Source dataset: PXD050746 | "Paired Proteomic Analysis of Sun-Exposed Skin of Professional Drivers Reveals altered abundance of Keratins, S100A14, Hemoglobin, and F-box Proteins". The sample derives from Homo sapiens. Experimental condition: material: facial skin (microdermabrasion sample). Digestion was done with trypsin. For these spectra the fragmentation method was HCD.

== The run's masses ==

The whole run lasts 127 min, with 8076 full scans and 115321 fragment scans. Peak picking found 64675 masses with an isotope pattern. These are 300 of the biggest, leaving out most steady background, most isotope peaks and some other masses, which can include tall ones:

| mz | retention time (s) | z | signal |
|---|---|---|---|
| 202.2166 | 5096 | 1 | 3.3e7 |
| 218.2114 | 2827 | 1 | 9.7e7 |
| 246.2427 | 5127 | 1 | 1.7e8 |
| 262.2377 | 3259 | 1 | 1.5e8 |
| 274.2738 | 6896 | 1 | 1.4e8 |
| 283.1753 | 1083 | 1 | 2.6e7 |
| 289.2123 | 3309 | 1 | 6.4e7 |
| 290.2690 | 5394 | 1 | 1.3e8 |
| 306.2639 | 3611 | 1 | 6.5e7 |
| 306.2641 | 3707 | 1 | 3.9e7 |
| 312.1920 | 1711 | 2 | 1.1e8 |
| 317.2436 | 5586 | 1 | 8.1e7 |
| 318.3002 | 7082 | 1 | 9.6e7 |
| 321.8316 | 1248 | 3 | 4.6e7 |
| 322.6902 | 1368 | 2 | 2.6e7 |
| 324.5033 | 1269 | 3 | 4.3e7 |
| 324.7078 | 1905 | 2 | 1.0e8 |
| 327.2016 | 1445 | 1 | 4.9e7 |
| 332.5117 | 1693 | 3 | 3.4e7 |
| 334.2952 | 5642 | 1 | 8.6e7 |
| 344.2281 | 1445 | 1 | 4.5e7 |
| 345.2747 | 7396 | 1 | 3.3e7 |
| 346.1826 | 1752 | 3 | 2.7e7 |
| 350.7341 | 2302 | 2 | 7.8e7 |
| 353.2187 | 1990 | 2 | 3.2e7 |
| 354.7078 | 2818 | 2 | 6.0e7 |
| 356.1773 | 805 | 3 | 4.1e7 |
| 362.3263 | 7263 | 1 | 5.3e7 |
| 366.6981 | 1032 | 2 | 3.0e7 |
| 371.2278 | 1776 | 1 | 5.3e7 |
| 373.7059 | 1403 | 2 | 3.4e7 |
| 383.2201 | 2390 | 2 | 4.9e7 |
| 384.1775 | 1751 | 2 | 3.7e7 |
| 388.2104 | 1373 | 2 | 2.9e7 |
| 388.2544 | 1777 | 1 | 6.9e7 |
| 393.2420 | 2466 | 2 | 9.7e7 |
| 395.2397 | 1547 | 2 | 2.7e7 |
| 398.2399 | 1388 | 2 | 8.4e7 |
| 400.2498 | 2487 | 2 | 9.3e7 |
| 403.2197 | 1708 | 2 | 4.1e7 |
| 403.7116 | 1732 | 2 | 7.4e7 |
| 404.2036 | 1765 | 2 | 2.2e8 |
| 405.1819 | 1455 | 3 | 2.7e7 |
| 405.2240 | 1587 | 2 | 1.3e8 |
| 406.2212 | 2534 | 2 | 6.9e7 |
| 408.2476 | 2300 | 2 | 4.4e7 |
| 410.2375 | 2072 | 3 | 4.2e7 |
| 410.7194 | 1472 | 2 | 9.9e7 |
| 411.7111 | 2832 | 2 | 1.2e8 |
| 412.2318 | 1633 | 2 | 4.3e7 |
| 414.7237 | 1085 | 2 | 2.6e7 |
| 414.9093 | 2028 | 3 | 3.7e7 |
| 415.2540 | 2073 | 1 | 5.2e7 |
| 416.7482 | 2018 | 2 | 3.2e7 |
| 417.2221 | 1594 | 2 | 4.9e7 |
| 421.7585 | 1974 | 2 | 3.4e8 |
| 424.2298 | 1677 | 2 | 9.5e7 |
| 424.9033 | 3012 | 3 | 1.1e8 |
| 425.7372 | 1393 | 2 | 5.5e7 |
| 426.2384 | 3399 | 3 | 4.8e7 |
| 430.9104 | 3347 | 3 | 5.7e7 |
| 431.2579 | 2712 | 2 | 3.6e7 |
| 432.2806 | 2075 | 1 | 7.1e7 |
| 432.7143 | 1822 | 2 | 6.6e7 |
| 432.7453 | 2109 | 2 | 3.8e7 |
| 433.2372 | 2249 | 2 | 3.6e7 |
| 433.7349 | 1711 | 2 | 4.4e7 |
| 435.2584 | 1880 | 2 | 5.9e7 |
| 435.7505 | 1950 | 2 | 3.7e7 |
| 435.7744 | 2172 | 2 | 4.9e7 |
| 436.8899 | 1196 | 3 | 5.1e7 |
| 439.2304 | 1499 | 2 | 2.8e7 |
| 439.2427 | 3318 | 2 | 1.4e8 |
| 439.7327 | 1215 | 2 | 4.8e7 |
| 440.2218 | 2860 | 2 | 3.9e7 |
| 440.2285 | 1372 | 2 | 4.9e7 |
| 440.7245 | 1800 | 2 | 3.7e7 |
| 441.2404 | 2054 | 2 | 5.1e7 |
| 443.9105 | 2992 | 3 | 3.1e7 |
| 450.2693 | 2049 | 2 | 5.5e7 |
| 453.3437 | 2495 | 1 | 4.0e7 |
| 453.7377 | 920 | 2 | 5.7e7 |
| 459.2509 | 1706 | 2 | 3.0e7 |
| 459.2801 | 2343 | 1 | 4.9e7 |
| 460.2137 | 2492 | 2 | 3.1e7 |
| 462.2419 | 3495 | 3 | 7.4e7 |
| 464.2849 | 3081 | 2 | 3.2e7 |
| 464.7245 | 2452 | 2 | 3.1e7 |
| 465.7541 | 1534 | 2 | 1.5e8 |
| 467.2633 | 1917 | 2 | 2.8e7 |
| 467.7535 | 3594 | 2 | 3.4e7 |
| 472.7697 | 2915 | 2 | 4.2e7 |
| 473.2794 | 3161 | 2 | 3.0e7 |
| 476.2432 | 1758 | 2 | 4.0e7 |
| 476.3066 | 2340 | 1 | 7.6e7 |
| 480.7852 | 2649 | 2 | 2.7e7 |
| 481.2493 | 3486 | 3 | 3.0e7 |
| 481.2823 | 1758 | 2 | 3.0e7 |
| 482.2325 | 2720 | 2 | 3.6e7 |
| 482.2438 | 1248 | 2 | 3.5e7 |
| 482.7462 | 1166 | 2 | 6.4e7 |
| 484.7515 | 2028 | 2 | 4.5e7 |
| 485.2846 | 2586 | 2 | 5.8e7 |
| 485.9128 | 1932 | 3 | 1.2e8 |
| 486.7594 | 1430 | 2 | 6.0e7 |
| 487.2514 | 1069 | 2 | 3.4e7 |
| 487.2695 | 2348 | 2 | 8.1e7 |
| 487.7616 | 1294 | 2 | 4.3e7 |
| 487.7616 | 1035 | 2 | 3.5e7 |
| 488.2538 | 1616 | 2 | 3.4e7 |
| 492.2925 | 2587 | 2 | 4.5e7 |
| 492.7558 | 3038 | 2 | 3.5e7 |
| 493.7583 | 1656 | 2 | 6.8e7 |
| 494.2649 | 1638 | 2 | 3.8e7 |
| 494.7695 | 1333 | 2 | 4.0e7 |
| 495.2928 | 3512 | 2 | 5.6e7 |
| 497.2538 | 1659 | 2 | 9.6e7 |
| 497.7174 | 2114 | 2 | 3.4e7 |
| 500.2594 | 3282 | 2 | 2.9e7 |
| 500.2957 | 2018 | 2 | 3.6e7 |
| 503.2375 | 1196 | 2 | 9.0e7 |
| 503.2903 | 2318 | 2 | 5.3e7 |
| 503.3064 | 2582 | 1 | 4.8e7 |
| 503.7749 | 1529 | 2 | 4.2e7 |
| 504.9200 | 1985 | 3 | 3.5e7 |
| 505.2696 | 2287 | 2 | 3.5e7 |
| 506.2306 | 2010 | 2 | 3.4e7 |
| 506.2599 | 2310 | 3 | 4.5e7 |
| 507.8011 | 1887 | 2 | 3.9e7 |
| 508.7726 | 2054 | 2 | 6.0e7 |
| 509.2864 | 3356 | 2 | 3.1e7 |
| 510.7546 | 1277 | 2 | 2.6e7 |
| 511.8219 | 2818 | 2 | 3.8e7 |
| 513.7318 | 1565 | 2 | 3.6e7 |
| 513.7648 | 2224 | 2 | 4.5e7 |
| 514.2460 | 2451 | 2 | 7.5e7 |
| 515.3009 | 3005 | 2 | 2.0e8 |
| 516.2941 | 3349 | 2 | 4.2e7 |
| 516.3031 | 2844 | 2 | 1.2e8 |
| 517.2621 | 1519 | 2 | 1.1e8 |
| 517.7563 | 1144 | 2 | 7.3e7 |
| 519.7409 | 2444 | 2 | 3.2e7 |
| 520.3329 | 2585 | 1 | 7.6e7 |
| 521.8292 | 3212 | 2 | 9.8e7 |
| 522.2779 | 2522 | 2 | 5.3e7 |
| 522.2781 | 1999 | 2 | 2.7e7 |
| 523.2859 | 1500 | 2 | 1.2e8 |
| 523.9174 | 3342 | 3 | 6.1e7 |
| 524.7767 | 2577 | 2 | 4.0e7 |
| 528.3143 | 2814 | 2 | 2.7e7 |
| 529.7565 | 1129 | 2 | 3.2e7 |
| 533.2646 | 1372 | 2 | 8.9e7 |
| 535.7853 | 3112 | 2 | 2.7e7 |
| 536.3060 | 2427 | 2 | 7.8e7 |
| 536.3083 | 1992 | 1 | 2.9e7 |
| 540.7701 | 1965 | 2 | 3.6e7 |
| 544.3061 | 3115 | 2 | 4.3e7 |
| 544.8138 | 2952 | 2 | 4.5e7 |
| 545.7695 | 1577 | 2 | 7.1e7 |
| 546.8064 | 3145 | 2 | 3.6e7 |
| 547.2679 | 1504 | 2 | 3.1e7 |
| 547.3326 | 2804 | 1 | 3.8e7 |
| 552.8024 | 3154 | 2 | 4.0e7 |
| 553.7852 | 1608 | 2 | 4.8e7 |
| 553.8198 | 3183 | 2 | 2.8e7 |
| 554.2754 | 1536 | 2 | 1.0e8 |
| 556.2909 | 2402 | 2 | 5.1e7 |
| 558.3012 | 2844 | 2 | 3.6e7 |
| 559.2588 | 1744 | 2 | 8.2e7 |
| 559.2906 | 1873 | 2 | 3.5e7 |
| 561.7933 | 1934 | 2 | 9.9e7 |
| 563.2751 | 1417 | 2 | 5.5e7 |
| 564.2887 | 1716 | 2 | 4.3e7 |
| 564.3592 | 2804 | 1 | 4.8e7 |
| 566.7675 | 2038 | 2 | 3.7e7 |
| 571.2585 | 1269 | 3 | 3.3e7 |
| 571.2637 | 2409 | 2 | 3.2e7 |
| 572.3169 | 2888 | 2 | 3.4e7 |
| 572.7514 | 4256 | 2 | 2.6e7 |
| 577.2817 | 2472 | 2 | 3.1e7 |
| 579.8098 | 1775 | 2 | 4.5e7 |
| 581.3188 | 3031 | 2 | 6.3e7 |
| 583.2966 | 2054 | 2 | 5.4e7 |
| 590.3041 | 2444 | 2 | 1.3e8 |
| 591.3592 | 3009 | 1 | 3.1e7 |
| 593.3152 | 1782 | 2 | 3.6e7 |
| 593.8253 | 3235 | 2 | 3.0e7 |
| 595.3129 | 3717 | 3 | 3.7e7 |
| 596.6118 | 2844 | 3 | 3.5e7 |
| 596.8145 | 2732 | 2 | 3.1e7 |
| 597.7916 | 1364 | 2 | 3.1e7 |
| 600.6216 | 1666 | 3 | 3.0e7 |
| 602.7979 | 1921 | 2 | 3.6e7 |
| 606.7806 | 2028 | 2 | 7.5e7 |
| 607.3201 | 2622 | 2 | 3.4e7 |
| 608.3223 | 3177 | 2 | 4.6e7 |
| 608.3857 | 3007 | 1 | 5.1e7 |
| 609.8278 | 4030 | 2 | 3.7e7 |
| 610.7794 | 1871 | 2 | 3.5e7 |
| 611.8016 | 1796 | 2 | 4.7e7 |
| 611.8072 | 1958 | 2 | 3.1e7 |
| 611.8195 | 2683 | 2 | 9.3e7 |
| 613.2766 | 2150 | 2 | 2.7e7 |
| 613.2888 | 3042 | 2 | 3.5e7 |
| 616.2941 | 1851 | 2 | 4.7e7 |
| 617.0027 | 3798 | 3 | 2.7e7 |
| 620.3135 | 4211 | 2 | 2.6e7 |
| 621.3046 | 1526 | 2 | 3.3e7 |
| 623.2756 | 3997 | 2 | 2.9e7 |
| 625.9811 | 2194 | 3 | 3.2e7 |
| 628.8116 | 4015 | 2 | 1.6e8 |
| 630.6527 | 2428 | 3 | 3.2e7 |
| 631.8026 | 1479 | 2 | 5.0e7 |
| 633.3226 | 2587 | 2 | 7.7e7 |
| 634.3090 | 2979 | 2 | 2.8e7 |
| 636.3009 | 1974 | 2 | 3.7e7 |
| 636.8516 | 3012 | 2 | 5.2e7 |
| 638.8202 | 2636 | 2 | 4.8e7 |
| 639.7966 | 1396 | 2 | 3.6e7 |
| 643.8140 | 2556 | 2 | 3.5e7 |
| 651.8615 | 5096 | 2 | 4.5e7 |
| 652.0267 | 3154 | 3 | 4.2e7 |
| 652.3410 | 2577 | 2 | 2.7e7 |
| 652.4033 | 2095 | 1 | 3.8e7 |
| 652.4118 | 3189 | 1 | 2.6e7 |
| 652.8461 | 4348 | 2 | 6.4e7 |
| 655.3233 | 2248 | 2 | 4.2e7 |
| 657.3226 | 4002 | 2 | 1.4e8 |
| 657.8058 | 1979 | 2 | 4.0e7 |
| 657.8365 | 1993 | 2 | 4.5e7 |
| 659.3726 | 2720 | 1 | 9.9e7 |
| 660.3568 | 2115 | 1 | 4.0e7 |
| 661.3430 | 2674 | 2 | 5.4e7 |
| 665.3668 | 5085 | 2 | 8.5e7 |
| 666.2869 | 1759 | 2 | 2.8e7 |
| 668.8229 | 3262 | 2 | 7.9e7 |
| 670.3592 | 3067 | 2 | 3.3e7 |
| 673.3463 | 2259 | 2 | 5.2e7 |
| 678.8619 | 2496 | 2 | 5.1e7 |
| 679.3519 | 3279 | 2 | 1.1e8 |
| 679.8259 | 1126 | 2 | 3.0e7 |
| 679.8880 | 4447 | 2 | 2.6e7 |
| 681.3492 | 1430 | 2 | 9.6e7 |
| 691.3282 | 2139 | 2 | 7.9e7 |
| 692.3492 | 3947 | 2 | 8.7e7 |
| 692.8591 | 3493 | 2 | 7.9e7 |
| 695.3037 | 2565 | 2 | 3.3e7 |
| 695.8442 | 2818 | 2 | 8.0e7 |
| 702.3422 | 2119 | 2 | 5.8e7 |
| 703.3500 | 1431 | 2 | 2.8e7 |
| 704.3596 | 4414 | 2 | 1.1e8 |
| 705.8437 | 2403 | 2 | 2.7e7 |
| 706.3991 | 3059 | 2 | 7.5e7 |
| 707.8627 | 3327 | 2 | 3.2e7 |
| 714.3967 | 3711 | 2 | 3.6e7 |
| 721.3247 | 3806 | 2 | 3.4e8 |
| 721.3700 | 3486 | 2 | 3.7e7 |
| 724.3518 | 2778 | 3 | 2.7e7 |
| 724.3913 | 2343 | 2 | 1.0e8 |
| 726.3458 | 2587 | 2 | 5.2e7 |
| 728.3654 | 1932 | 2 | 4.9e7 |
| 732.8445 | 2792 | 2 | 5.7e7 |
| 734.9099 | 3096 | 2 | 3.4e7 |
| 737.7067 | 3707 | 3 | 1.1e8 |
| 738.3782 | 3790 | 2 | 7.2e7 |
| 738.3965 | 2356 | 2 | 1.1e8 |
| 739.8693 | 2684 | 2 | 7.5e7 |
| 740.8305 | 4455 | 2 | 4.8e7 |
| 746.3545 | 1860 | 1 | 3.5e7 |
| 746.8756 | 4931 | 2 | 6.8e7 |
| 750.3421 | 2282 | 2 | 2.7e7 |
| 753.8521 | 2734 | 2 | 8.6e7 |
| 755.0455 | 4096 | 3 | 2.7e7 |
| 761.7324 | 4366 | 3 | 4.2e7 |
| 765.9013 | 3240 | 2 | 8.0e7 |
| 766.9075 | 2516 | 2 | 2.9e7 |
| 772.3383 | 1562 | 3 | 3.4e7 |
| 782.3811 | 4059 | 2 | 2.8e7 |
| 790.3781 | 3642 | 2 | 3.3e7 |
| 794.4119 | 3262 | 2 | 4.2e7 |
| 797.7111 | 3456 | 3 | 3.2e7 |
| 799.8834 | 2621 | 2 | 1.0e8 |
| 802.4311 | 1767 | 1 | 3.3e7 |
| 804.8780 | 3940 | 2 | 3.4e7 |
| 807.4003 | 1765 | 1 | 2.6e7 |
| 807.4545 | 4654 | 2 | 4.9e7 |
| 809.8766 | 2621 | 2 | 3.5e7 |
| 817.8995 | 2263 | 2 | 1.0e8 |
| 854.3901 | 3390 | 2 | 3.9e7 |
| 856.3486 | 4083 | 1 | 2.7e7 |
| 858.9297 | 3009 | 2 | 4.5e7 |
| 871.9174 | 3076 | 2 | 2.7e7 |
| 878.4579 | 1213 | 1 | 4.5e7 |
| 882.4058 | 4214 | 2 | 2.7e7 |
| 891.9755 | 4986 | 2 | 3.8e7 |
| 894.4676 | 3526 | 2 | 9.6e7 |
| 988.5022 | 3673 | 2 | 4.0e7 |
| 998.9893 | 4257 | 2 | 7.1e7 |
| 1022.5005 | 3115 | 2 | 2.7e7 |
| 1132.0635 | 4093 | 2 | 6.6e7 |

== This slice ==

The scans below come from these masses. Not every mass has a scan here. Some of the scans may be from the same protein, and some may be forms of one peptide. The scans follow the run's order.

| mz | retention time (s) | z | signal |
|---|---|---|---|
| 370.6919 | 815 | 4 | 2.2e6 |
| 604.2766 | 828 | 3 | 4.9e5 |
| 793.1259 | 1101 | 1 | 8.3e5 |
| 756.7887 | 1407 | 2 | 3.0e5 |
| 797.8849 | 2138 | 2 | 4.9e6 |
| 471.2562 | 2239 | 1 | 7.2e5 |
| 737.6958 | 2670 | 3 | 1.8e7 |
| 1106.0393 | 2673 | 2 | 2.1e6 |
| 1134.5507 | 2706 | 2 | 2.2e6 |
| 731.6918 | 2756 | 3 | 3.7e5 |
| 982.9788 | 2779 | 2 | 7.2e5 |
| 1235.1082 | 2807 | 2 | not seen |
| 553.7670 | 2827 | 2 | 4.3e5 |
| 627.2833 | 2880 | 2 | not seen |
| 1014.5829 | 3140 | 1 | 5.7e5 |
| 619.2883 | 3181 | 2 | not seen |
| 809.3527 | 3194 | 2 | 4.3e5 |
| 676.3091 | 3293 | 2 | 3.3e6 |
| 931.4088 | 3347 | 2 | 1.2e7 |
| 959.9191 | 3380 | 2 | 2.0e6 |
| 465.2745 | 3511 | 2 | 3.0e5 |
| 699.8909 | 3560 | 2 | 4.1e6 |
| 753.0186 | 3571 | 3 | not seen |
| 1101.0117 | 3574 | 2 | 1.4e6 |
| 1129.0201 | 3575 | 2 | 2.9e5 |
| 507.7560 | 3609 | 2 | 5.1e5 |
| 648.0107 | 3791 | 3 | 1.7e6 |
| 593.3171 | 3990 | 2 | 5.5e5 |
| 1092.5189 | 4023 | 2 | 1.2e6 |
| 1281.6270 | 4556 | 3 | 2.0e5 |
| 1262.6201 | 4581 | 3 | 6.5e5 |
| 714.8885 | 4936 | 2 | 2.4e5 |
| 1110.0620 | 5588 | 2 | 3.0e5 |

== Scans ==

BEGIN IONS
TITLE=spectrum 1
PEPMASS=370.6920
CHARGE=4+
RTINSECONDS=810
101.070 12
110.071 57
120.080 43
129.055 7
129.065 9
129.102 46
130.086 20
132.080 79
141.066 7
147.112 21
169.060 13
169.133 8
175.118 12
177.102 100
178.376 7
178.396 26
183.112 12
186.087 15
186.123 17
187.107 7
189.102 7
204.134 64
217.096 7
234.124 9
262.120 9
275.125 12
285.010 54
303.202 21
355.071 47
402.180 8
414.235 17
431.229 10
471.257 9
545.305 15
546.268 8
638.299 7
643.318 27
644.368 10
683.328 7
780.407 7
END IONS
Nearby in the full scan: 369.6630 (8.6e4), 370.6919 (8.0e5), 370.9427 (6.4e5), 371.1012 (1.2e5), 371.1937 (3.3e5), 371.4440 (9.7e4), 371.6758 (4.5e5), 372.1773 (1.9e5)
Peak assignments:
mz,ion
175.12,y1
186.12,b2
402.18,b7-17^2+
414.24,b4
Suggested sequence: KGDIYNEKELDR - 70%; DTKSRPKQSSC(+57.02)GK as its M+1 isotope - 5%
The fragments do not clearly separate these candidates.

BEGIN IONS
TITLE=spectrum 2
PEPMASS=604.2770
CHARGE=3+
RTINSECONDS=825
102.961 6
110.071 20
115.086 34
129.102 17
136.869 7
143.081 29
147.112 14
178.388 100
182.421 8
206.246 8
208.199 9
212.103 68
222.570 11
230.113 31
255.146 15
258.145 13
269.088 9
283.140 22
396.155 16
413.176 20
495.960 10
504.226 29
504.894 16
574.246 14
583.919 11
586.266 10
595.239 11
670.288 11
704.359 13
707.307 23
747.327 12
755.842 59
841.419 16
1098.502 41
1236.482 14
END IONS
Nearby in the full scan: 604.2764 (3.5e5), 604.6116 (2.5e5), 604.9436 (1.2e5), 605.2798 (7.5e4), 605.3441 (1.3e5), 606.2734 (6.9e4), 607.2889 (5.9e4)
Peak assignments:
mz,ion
110.07,immonium H
115.09,a2
129.10,y1-18
143.08,b2
147.11,y1
212.10,b3-18
230.11,b3
258.15,y2-17
283.14,b4-18
413.18,internal-PGSGN
670.29,y13-17^2+
704.36,y7
707.31,y14^2+
747.33,y15-17^2+
755.84,y15^2+
841.42,y8
1098.50,y10
1236.48,b13
Suggested sequence: AASAPGSGNPC(+57.02)HEASAAQK - 99%

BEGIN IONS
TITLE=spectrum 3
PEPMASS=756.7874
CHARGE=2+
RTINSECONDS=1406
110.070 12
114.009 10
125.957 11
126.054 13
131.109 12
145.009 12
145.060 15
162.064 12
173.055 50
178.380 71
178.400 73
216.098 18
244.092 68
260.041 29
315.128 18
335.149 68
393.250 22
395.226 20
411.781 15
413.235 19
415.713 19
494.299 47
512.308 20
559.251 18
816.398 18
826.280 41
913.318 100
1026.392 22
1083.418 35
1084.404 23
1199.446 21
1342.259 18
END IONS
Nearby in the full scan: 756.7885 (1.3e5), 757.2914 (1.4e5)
Peak assignments:
mz,ion
145.06,a2
173.06,b2
216.10,a3
244.09,b3
315.13,b4
335.15,y2
826.28,y6
913.32,y7
1026.39,y8
1083.42,y9
Suggested sequence: DGAADGLSSEC(+57.02)DC(+57.02)R - 99%

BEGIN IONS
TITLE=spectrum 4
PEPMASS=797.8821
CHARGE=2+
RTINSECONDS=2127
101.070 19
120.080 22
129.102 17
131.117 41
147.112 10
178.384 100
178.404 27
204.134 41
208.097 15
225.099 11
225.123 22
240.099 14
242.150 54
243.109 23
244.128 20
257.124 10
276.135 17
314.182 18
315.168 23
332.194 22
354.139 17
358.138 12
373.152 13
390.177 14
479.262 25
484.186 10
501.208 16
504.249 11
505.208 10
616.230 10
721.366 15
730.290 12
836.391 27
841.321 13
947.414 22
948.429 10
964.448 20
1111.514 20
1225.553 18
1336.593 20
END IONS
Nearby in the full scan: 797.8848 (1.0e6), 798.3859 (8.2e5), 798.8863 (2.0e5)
Peak assignments:
mz,ion
101.07,immonium Q
120.08,immonium F
129.10,y1-18
147.11,y1
204.13,y2
225.12,b2-17
242.15,b2
243.11,internal-QN
257.12,internal-QQ
276.14,internal-FQ
314.18,y3-18
315.17,y3-17
332.19,y3
358.14,internal-QDN
390.18,internal-QNF
479.26,y4
721.37,y6
836.39,y7
947.41,y8-17
964.45,y8
1111.51,y9
1225.55,y10
1336.59,y11-17
Suggested sequence: LQQNFQDNQFQGK - 99%

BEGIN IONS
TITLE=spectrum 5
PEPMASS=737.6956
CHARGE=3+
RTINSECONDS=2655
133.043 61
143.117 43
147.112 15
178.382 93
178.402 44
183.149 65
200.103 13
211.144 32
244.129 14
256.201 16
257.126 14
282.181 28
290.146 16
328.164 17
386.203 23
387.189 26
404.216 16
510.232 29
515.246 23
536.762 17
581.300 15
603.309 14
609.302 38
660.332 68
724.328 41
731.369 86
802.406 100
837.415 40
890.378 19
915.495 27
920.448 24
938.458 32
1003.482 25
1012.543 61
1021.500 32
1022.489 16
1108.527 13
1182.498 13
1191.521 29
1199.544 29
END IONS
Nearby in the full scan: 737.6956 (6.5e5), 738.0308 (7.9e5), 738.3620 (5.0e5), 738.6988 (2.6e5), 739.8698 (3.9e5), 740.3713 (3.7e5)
Peak assignments:
mz,ion
133.04,immonium C(cam)
147.11,y1
183.15,internal-PL-28
200.10,internal-AQ
211.14,internal-PL
257.13,internal-QQ
282.18,internal-PLA
328.16,internal-AQQ
386.20,y3-18
387.19,y3-17
404.22,y3
510.23,b5
515.25,y4-17
603.31,y5
609.30,b6
660.33,y6
724.33,b7
731.37,y7
802.41,y8
837.42,b8
915.50,y9
920.45,b9-18
938.46,b9
1012.54,y10
1021.50,b10-18
1199.54,b11
Suggested sequence: VTGDHVDLTTC(+57.02)PLAAGAQQEK - 99%

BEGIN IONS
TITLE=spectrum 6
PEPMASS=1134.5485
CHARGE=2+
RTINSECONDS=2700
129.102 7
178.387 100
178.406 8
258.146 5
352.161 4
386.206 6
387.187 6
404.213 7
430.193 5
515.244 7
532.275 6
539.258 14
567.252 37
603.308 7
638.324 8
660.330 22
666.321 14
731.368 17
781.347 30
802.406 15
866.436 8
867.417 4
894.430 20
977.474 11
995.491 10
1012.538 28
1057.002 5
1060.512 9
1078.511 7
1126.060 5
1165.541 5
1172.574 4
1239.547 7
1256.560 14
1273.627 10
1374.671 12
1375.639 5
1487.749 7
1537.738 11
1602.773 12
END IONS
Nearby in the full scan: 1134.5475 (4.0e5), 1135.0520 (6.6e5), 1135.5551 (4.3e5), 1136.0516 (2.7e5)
Against scan 5, the neutral mass is about 57.02 Da heavier. Recurring here: that scan's y3, y5, y6, y7, y8 and y10. Shifted by that mass: that scan's b5 to 567.25, b6 to 666.32, b7 to 781.35, b8 to 894.43, b9 to 995.49.
Peak assignments:
mz,ion
129.10,a1
258.15,b2
352.16,internal-DHV
386.21,y3-18
387.19,y3-17
404.21,y3
430.19,b4
515.24,y4-17
532.28,y4
539.26,a5
567.25,b5
603.31,y5
638.32,a6
660.33,y6
666.32,b6
731.37,y7
781.35,b7
802.41,y8
866.44,a8
894.43,b8
977.47,y18^2+
995.49,b9
1012.54,y10
1078.51,b10-18
1172.57,y11
1256.56,b11
1273.63,y12
1374.67,y13
1487.75,y14
1537.74,b14
1602.77,y15
Suggested sequence: (+57.02)-VTGDHVDLTTC(+57.02)PLAAGAQQEK - 70%

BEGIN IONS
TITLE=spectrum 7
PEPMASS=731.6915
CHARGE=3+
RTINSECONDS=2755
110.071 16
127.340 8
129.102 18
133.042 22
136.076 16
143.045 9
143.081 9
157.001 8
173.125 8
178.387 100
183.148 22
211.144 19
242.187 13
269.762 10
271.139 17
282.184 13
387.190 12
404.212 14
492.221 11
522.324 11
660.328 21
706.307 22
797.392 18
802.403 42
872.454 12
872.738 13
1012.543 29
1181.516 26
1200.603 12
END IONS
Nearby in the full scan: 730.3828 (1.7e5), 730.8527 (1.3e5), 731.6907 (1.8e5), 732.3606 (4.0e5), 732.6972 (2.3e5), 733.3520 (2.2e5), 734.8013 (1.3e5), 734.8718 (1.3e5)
Peak assignments:
mz,ion
110.07,immonium H
129.10,y1-18
133.04,immonium C(cam)
173.13,a2
271.14,internal-AAGA
387.19,y3-17
404.21,y3
492.22,b5
660.33,y6
706.31,b7
802.40,y8
1012.54,y10
1181.52,b11
Suggested sequence: VTGD(-18.01)HVDLTTC(+57.02)PLAAGAQQEK - 25%; VT(-18.01)GDHVDLTTC(+57.02)PLAAGAQQEK - 5%; VTGDHVD(-18.01)LTTC(+57.02)PLAAGAQQEK - 5%
Same sequence; the site is what is uncertain.

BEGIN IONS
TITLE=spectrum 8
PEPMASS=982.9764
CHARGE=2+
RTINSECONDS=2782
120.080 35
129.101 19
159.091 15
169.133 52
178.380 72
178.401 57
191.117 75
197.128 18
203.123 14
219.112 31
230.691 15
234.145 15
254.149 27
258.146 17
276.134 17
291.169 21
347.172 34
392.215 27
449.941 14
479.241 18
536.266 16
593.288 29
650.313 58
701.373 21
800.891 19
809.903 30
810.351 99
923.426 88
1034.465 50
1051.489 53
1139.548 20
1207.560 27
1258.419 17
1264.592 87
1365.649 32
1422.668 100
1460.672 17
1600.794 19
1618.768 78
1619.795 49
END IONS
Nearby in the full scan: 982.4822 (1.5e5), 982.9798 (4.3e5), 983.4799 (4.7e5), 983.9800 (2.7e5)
Peak assignments:
mz,ion
120.08,immonium F
129.10,y1-18
169.13,internal-PV-28
191.12,a2
197.13,internal-PV
219.11,b2
234.15,y2
254.15,internal-PVG
258.15,internal-VGT
276.13,internal-FQ
291.17,y3
347.17,b3
392.22,y4
479.24,y5
536.27,y6
593.29,y7
650.31,y8
701.37,b7
800.89,y18-18^2+
809.90,y18^2+
810.35,y9
923.43,y10
1034.47,y11-17
1051.49,y11
1207.56,y13
1264.59,y14
1365.65,y15
1422.67,y16
1600.79,y18-18
1618.77,y18
Suggested sequence: AFQPVGTGGVQLC(+57.02)GGGSTGSK - 99%

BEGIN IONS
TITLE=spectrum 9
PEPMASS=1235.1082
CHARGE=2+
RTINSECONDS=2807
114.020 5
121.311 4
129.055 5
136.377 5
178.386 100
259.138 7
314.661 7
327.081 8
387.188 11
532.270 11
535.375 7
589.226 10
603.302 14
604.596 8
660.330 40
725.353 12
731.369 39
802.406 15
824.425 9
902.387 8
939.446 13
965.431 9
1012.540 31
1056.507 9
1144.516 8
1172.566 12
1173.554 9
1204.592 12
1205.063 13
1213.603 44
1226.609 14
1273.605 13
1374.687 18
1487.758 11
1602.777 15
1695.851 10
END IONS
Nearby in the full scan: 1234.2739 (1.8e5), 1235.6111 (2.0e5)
Peak assignments:
mz,ion
387.19,y3-17
532.27,y4
603.30,y5
660.33,y6
731.37,y7
802.41,y8
1012.54,y10
1056.51,y20^2+
1172.57,y11
1273.61,y12
1374.69,y13
1487.76,y14
1602.78,y15
Suggested sequence: TRVTGDHVDLTTC(+57.02)PLAAGAQQEK as its M+1 isotope - 90%

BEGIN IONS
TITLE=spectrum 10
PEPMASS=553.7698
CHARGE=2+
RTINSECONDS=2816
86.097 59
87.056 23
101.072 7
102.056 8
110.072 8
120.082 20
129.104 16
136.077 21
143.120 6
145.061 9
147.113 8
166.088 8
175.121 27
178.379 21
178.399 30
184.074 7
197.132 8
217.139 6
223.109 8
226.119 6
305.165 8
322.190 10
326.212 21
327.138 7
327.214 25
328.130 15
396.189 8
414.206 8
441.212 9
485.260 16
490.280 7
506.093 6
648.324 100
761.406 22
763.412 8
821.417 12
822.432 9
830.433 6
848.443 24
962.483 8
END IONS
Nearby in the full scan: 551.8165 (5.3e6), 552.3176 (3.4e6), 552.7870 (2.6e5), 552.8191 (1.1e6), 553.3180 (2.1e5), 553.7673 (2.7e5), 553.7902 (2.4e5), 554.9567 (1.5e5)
Peak assignments:
mz,ion
86.10,immonium L/I
87.06,immonium N
120.08,immonium F
136.08,immonium Y
145.06,b2
175.12,y1
305.17,y2-17
322.19,y2
327.14,internal-YY
328.13,b4-18
441.21,b5-18
485.26,y3
648.32,y4
761.41,y5
830.43,y6-18
848.44,y6
962.48,y7
Suggested sequence: GSNSIYYFR - 99%

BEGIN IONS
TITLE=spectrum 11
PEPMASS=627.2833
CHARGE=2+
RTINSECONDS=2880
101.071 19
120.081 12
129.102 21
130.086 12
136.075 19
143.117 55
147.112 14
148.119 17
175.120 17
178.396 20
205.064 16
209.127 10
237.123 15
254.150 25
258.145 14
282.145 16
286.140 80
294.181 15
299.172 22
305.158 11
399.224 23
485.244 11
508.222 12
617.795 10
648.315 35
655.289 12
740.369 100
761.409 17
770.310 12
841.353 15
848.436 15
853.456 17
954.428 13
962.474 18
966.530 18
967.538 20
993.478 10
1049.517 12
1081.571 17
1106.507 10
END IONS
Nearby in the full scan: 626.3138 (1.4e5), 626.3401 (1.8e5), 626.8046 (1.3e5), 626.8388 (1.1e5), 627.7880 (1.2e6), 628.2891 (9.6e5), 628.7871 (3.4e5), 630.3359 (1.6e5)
Compared with scan 10, this peptide measures about 147.03 Da heavier. Shared peaks include scan 10's y1, y4, y5, y6 and y7.
Peak assignments:
mz,ion
120.08,immonium F
136.08,immonium Y
175.12,y1
205.06,b2
305.16,y2-17
485.24,y3
648.32,y4
761.41,y5
848.44,y6
962.47,y7
1049.52,y8
1106.51,y9
Suggested sequence: M(+15.99)GSNSIYYFR - 99%

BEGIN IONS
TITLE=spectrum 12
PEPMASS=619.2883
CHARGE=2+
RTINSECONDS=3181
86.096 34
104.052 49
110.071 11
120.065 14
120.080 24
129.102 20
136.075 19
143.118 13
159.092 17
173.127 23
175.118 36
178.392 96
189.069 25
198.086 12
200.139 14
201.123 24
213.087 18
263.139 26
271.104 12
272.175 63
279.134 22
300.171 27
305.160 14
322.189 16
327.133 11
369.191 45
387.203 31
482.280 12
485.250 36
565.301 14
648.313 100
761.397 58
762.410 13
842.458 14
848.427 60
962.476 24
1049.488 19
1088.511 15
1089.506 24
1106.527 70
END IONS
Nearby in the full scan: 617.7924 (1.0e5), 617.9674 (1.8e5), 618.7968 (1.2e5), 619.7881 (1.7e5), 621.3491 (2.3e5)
Relative to scan 11, this peptide measures about 15.99 Da lighter. The peaks in common include that scan's y1, y3, y4, y5, y6, y7 and y9. Shifted by that mass: that scan's b2 to 189.07.
Peak assignments:
mz,ion
86.10,immonium L/I
104.05,immonium M
120.08,immonium F
136.08,immonium Y
173.13,internal-SI-28
175.12,y1
189.07,b2
201.12,internal-SI
305.16,y2-17
322.19,y2
327.13,internal-YY
485.25,y3
648.31,y4
761.40,y5
848.43,y6
962.48,y7
1088.51,y9-18
1089.51,y9-17
1106.53,y9
Suggested sequence: MGSNSIYYFR - 99%

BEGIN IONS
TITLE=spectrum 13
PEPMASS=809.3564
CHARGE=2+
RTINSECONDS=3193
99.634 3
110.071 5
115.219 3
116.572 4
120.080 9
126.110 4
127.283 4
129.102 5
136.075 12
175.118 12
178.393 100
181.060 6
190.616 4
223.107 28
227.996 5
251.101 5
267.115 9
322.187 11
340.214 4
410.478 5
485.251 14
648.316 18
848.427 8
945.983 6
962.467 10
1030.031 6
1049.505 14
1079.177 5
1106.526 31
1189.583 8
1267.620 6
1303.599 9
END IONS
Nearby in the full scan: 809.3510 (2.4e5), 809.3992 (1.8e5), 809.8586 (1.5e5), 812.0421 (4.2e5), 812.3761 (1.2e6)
Relative to scan 11, this peptide measures about 364.15 Da heavier. The peaks in common include scan 11's y1, y3, y4, y6, y7, y8 and y9.
Peak assignments:
mz,ion
120.08,immonium F
136.08,immonium Y
175.12,y1
223.11,a2
251.10,b2
322.19,y2
485.25,y3
648.32,y4
848.43,y6
962.47,y7
1049.51,y8
1106.53,y9
1303.60,y11-64
Suggested sequence: SYNM(+15.99)GSNSIYYFR - 99%

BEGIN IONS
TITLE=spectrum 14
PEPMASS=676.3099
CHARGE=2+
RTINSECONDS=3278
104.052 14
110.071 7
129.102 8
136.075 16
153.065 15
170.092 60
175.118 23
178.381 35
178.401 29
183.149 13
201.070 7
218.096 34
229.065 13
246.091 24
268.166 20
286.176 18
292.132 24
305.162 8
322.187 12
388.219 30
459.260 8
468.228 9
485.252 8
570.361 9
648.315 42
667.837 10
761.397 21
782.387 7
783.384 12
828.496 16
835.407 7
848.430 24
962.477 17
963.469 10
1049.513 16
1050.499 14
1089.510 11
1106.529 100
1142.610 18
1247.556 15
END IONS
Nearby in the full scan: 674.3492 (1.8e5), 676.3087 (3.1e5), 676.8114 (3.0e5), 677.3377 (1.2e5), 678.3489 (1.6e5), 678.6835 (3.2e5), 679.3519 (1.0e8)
Relative to scan 12, the neutral mass is about 114.04 Da heavier. Shared peaks include scan 12's y1, y2, y3, y4, y5, y6, y7 and y9.
Peak assignments:
mz,ion
104.05,immonium M
136.08,immonium Y
175.12,y1
218.10,a2
229.07,b2-17
246.09,b2
305.16,y2-17
322.19,y2
468.23,y3-17
485.25,y3
648.32,y4
761.40,y5
848.43,y6
962.48,y7
1049.51,y8
1089.51,y9-17
1106.53,y9
Suggested sequence: NMGSNSIYYFR - 99%

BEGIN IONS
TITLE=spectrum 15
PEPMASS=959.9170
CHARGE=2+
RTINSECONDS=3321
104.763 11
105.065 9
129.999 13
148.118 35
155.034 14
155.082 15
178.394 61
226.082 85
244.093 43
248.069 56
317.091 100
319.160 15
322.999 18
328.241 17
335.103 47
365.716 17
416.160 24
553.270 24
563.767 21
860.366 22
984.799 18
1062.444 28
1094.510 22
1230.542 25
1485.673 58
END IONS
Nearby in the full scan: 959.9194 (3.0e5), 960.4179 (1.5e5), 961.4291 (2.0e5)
Peak assignments:
mz,ion
155.08,internal-GP
248.07,b2
317.09,b3-18
319.16,y2
335.10,b3
416.16,b4-18
553.27,y4
860.37,y6
1062.44,y8
1230.54,y10
1485.67,y13
Suggested sequence: SC(+57.02)SVPTGPATTFC(+57.02)SFD(+57.02)K - 70%

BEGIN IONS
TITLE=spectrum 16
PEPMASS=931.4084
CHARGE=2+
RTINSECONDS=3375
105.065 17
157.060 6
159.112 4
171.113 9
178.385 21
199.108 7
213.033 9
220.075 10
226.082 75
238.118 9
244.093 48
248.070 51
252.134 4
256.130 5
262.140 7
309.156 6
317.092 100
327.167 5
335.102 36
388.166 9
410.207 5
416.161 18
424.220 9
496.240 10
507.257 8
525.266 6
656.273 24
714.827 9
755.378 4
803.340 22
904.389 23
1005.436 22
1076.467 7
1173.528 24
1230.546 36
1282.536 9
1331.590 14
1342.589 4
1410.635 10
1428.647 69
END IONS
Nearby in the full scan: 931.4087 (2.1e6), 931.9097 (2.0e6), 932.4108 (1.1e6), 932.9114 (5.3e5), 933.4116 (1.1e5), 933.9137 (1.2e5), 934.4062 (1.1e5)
Peak assignments:
mz,ion
171.11,internal-PT-28
199.11,internal-PT
220.08,a2
238.12,internal-PTG-18
248.07,b2
256.13,internal-PTG
262.14,y2
317.09,b3-18
327.17,internal-TGPA
335.10,b3
416.16,b4-18
424.22,internal-PTGPA
496.24,y4
525.27,internal-PTGPAT
656.27,y5
714.83,y13^2+
803.34,y6
904.39,y7
1005.44,y8
1076.47,y9
1173.53,y10
1230.55,y11
1331.59,y12
1410.64,y13-18
1428.65,y13
Suggested sequence: SC(+57.02)SVPTGPATTFC(+57.02)SFDK - 99%

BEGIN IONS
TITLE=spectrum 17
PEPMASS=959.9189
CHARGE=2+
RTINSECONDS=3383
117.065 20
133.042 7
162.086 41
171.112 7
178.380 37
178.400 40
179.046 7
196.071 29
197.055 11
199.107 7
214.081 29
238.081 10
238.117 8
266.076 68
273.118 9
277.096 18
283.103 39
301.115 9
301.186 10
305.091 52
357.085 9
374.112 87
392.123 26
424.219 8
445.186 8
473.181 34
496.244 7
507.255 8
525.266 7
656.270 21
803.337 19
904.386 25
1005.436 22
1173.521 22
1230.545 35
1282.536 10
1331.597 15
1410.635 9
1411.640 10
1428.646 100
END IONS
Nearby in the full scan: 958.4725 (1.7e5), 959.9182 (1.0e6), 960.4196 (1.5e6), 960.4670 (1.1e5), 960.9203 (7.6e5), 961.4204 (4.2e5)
Relative to scan 16, this peptide measures about 57.02 Da heavier. Recurring here: scan 16's y5, y6, y7, y8, y10, y11, y12 and y13. Shifted by that mass: that scan's b2 to 305.09, b3 to 392.12.
Peak assignments:
mz,ion
117.07,a1
133.04,immonium C(cam)
171.11,internal-PT-28
199.11,internal-PT
277.10,a2
305.09,b2
374.11,b3-18
392.12,b3
424.22,internal-PTGPA
473.18,b4-18
496.24,y4
525.27,internal-PTGPAT
656.27,y5
803.34,y6
904.39,y7
1005.44,y8
1173.52,y10
1230.55,y11
1331.60,y12
1410.64,y13-18
1411.64,y13-18 M+1
1428.65,y13
Suggested sequence: (+57.02)-SC(+57.02)SVPTGPATTFC(+57.02)SFDK - 85%

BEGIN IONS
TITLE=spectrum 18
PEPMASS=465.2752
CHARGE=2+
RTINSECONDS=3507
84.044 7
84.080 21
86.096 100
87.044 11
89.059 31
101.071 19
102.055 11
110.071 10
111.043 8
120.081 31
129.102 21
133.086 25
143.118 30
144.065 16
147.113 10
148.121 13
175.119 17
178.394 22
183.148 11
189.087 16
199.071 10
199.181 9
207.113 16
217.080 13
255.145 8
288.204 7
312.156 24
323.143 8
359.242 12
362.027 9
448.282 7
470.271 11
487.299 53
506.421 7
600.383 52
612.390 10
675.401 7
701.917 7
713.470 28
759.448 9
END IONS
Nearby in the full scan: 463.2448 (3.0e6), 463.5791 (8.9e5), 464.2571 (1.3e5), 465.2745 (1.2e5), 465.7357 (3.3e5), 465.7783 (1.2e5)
Peak assignments:
mz,ion
84.04,immonium Q-17
86.10,immonium L/I
101.07,immonium Q
175.12,y1
189.09,a2
199.07,b2-18
217.08,b2
288.20,y2
312.16,b3-18
359.24,y3
470.27,y4-17
487.30,y4
600.38,y5
713.47,y6
Suggested sequence: DTLLQALR - 99%

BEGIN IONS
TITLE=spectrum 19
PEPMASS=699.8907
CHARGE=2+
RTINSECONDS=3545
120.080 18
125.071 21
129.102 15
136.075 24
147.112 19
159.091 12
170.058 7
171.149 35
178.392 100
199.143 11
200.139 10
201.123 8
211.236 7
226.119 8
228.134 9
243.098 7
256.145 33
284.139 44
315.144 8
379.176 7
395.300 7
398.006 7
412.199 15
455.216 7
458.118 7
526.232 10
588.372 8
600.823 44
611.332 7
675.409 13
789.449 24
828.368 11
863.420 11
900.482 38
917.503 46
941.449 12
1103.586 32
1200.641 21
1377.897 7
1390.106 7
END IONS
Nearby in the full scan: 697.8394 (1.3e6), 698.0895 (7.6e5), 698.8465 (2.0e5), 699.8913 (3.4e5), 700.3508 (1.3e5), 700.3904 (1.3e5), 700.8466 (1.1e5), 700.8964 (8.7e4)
Peak assignments:
mz,ion
129.10,y1-18
147.11,y1
159.09,immonium W
171.15,a2
199.14,b2
256.15,internal-PW-28
284.14,internal-PW
315.14,internal-WQ
412.20,internal-PWQ
588.37,y5
600.82,y10^2+
675.41,y6
789.45,y7
900.48,y8-17
917.50,y8
1103.59,y9
1200.64,y10
Suggested sequence: VVPWQNSSQLLK - 99%

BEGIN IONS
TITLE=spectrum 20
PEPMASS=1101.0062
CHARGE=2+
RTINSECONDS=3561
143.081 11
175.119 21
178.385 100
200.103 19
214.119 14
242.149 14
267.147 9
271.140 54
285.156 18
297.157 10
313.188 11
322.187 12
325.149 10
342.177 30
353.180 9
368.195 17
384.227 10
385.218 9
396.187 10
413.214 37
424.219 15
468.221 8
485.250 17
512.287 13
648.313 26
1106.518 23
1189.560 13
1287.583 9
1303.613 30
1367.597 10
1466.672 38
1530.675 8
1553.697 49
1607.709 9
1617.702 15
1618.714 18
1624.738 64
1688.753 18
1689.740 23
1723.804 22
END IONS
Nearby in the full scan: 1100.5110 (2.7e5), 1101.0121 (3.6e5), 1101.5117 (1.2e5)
Peak assignments:
mz,ion
143.08,b2
175.12,y1
242.15,internal-AAV
271.14,b3
313.19,internal-AAVA
322.19,y2
325.15,b4-17
342.18,b4
385.22,a5
396.19,b5-17
413.21,b5
468.22,y3-17
485.25,y3
512.29,b6
648.31,y4
1106.52,y9
1189.56,y10-64
1303.61,y11-64
1367.60,y11
1466.67,y12-64
1530.68,y12
1553.70,y13-64
1617.70,y13
1618.71,y13 M+1
1624.74,y14-64
1688.75,y14
1723.80,y15-64
Suggested sequence: AAQAAVASYNM(+15.99)GSNSIYYFR as its M+1 isotope - 85%

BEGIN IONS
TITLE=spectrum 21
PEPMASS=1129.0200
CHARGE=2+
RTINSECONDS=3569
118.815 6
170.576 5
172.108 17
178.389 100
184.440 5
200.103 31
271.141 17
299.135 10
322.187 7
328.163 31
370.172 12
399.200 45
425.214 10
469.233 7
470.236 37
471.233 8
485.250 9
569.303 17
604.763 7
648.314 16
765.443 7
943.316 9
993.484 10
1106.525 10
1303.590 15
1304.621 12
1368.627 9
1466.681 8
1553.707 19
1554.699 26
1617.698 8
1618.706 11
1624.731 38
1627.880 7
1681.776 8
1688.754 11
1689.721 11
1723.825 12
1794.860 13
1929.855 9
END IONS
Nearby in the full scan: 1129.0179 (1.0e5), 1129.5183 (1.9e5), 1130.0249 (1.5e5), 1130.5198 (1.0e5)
Relative to scan 13, this peptide measures about 639.33 Da heavier. The peaks in common include that scan's y2, y3, y4 and y9.
Peak assignments:
mz,ion
172.11,a2
200.10,b2
271.14,internal-AQA
322.19,y2
328.16,b3
399.20,b4
470.24,b5
485.25,y3
569.30,b6
648.31,y4
1106.53,y9
1553.71,y13-64
1554.70,y13-64 M+1
1617.70,y13
1618.71,y13 M+1
1624.73,y14-64
1688.75,y14
1929.86,y17
Suggested sequence: (+57.02)-AAQAAVASYNM(+15.99)GSNSIYYFR - 75%

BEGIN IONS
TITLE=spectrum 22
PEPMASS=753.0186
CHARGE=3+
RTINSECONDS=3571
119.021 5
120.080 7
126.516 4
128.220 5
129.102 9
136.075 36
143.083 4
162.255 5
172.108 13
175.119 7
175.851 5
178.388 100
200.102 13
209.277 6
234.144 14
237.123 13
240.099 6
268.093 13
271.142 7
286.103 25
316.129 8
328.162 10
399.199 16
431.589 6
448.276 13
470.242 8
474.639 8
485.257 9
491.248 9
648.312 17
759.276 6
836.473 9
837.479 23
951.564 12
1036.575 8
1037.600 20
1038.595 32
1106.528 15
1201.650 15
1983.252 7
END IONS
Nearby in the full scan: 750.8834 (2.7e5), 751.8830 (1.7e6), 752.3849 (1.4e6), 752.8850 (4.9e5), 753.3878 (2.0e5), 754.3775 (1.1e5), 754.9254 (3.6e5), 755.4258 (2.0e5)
Peak assignments:
mz,ion
120.08,immonium F
136.08,immonium Y
172.11,a2
175.12,y1
200.10,b2
271.14,internal-AQA
328.16,b3
399.20,b4
470.24,b5
485.26,y3
648.31,y4
1106.53,y9
Suggested sequence: (+57.02)-AAQAAVASYNM(+15.99)GSNSIYYFR - 35%

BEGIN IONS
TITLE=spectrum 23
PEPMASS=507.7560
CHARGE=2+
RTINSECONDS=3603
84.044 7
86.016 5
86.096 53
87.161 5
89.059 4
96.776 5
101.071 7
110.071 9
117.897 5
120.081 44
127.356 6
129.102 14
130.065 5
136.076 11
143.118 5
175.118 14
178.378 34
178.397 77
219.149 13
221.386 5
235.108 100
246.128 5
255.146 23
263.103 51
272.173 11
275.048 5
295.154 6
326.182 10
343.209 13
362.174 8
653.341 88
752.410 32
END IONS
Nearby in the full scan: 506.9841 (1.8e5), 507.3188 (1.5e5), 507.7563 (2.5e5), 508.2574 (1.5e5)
Peak assignments:
mz,ion
120.08,immonium F
136.08,immonium Y
175.12,y1
235.11,a2
255.15,y2-17
263.10,b2
272.17,y2
326.18,y3-17
343.21,y3
362.17,b3
653.34,y5
752.41,y6
Suggested sequence: DFVFYAPR - 98%

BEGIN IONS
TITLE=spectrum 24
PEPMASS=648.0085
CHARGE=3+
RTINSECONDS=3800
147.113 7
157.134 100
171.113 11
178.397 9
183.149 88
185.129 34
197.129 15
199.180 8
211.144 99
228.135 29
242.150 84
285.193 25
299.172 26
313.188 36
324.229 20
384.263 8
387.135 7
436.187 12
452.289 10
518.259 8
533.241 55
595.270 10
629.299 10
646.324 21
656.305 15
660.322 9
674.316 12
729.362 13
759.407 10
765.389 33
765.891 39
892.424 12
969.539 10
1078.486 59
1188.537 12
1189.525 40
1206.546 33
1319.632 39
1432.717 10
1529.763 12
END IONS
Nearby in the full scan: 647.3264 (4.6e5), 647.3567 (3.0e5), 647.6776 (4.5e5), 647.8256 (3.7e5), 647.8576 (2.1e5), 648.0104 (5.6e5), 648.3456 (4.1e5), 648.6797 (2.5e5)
Peak assignments: nothing assigned
Suggested sequence: no reliable match

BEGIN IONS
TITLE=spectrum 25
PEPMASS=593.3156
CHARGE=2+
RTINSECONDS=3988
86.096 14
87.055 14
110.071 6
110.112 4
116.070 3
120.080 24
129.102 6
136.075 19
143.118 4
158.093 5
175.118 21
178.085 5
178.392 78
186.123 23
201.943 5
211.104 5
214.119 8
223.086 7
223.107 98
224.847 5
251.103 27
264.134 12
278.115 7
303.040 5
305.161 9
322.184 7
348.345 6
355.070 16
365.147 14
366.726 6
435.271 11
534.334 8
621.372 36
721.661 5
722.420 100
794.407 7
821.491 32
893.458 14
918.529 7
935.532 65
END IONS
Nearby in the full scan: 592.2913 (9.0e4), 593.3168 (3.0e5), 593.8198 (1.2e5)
Peak assignments:
mz,ion
86.10,immonium L/I
87.06,immonium N
120.08,immonium F
136.08,immonium Y
158.09,y1-17
175.12,y1
186.12,internal-NV-28
214.12,internal-NV
223.11,a2
251.10,b2
278.12,internal-YN
305.16,y2-17
322.18,y2
365.15,b3
435.27,y3
534.33,y4
621.37,y5
722.42,y6
821.49,y7
935.53,y8
Suggested sequence: SYNVTSVLFR - 99%

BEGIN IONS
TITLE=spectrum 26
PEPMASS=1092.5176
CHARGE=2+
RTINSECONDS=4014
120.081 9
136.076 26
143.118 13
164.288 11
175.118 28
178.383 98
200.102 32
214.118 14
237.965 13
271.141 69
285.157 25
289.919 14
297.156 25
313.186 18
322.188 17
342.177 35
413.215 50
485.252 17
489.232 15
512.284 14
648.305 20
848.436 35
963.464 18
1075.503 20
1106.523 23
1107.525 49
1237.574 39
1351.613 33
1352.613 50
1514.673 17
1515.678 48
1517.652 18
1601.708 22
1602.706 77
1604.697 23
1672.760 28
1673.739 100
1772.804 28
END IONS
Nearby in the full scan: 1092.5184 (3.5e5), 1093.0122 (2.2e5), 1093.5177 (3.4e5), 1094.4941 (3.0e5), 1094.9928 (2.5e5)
Relative to scan 14, the neutral mass is about 832.42 Da heavier. The peaks in common include scan 14's y1, y2, y3, y6 and y9.
Peak assignments:
mz,ion
120.08,immonium F
136.08,immonium Y
175.12,y1
200.10,internal-AQ
271.14,b3
313.19,internal-AAVA
322.19,y2
342.18,b4
413.22,b5
485.25,y3
512.28,b6
848.44,y6
1106.52,y9
1237.57,y10
1351.61,y11
1352.61,y11 M+1
1514.67,y12
1601.71,y13
1672.76,y14
Suggested sequence: AAQAAVASYNMGSNSIYYFR - 99%

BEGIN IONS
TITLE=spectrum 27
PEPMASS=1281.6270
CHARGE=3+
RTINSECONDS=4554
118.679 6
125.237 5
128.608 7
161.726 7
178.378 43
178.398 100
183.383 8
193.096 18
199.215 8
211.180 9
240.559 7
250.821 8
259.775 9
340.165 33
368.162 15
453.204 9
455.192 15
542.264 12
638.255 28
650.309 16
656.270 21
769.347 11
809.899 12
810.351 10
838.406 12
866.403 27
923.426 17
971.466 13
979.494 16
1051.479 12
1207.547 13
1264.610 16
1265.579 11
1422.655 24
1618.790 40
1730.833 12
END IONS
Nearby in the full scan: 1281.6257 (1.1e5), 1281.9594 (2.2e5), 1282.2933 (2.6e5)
Peak assignments:
mz,ion
193.10,a1
340.17,a2
368.16,b2
453.20,y10-18^2+
455.19,b3
638.26,b5-18
650.31,y8
656.27,b5
809.90,y18^2+
810.35,y9
838.41,a7
866.40,b7
923.43,y10
979.49,b8
1051.48,y11
1264.61,y14
1422.66,y16
1618.79,y18
Suggested sequence: (+57.02)-YFSSNPIIPSQSAASSAIAFQPVGTGGVQLC(+57.02)GGGSTGSK - 40%

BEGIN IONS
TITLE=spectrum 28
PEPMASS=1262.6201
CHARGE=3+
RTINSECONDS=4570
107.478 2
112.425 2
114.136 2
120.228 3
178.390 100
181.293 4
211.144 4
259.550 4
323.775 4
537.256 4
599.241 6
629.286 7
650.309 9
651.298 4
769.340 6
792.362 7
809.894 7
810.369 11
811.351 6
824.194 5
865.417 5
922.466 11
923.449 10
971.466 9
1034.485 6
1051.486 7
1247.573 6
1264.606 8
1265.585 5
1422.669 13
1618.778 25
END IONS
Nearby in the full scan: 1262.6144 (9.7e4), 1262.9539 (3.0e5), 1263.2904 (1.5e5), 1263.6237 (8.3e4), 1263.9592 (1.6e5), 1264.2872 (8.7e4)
Against scan 8, the neutral mass is about 1820.90 Da heavier. The peaks in common include scan 8's y8, y11, y14, y16, y18 and y18^2+.
Peak assignments:
mz,ion
599.24,b5
650.31,y8
792.36,b7-17
809.89,y18^2+
865.42,y19-17^2+
922.47,b8
1051.49,y11
1247.57,y14-17
1264.61,y14
1422.67,y16
1618.78,y18
Suggested sequence: YFSSNPIIPSQSAASSAIAFQPVGTGGVQLC(+57.02)GGGSTGSK - 60%

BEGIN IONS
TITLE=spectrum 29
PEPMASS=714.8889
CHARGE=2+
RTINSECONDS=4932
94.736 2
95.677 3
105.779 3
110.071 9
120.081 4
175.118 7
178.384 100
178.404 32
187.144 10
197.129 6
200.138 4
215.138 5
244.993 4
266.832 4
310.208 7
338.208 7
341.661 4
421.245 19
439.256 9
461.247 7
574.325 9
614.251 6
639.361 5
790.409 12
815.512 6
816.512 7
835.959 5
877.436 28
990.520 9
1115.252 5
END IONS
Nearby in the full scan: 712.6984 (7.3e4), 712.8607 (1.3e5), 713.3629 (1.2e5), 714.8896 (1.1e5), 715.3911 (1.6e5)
Peak assignments:
mz,ion
175.12,y1
197.13,a2
310.21,a3
338.21,b3
421.25,b4-18
439.26,b4
461.25,y4
574.33,y5
639.36,b6
790.41,y7
877.44,y8
990.52,y9
Suggested sequence: (-17.03)-QLLTLSSELSQAR - 99%

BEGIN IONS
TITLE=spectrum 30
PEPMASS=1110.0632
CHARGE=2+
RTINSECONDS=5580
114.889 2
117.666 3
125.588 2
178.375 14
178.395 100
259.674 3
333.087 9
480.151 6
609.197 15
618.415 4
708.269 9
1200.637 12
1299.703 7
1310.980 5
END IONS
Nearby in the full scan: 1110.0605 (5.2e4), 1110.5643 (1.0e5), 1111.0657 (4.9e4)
Peak assignments:
mz,ion
333.09,b2
480.15,b3
609.20,b4
708.27,b5
1200.64,y10
1299.70,y11
Suggested sequence: (+57.02)-C(+57.02)DFEVLVVPWQNSSQLLK - 40%

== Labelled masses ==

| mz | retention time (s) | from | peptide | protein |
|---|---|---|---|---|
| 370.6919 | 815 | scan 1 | KGDIYNEKELDR (uncertain) | CDH5, if the peptide is right |
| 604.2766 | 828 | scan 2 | AASAPGSGNPC(+57.02)HEASAAQK | DCD |
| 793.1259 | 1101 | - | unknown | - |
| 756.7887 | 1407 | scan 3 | DGAADGLSSEC(+57.02)DC(+57.02)R | DSG4 |
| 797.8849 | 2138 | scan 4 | LQQNFQDNQFQGK | LCN2 |
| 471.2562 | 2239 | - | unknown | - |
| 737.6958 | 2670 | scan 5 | VTGDHVDLTTC(+57.02)PLAAGAQQEK | CST6 |
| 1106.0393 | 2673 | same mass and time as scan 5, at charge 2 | VTGDHVDLTTC(+57.02)PLAAGAQQEK | CST6 |
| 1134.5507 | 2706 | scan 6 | (+57.02)-VTGDHVDLTTC(+57.02)PLAAGAQQEK (uncertain) | CST6, if the peptide is right |
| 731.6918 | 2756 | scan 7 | VTGD(-18.01)HVDLTTC(+57.02)PLAAGAQQEK (only a guess) | CST6, if the peptide is right |
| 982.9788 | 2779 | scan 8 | AFQPVGTGGVQLC(+57.02)GGGSTGSK | CDSN |
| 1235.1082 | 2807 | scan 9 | TRVTGDHVDLTTC(+57.02)PLAAGAQQEK as its M+1 isotope | CST6 |
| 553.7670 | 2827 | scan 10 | GSNSIYYFR | CST6 |
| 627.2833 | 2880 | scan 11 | M(+15.99)GSNSIYYFR | CST6 |
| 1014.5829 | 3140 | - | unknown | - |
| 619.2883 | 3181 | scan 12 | MGSNSIYYFR | CST6 |
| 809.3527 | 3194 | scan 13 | SYNM(+15.99)GSNSIYYFR | CST6 |
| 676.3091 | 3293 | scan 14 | NMGSNSIYYFR | CST6 |
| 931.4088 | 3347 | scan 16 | SC(+57.02)SVPTGPATTFC(+57.02)SFDK | KRTAP3-1 (or a close relative) |
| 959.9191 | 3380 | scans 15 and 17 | (+57.02)-SC(+57.02)SVPTGPATTFC(+57.02)SFDK | KRTAP3-1 (or a close relative) |
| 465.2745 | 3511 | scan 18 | DTLLQALR | PLA2G4E |
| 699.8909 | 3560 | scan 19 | VVPWQNSSQLLK | CST6 |
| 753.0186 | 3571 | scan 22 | (+57.02)-AAQAAVASYNM(+15.99)GSNSIYYFR (only a guess) | CST6, if the peptide is right |
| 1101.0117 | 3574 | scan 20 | AAQAAVASYNM(+15.99)GSNSIYYFR as its M+1 isotope | CST6 |
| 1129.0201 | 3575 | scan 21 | (+57.02)-AAQAAVASYNM(+15.99)GSNSIYYFR (uncertain) | CST6, if the peptide is right |
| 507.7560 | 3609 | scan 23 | DFVFYAPR | EZR (or a close relative) |
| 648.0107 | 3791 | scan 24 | unknown | - |
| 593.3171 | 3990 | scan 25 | SYNVTSVLFR | LCN2 |
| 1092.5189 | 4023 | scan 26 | AAQAAVASYNMGSNSIYYFR | CST6 |
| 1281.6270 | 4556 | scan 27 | (+57.02)-YFSSNPIIPSQSAASSAIAFQPVGTGGVQLC(+57.02)GGGSTGSK (only a guess) | CDSN, if the peptide is right |
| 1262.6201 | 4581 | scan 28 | YFSSNPIIPSQSAASSAIAFQPVGTGGVQLC(+57.02)GGGSTGSK (uncertain) | CDSN, if the peptide is right |
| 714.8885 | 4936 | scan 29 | (-17.03)-QLLTLSSELSQAR | EZR |
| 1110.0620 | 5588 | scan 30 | (+57.02)-C(+57.02)DFEVLVVPWQNSSQLLK (only a guess) | CST6, if the peptide is right |

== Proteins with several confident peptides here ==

- Scans 4 and 25: 2 peptides of Neutrophil gelatinase-associated lipocalin (LCN2, P80188). These scans cover residues 38-50 and 83-92 of its 198 residues.
- Scans 5, 9, 10, 11, 12, 13, 14, 19, 20 and 26: 8 peptides of Cystatin-M (CST6, Q15828). These scans cover residues 51-70, 101-123 and 132-143 of its 149 residues. Scans 6, 7, 21, 22 and 30 may belong here too.
- Scans 23 and 29: 2 peptides of Ezrin (EZR, P15311). These scans cover residues 266-273 and 530-542 of its 586 residues. 1 of the peptides could also come from a close relative.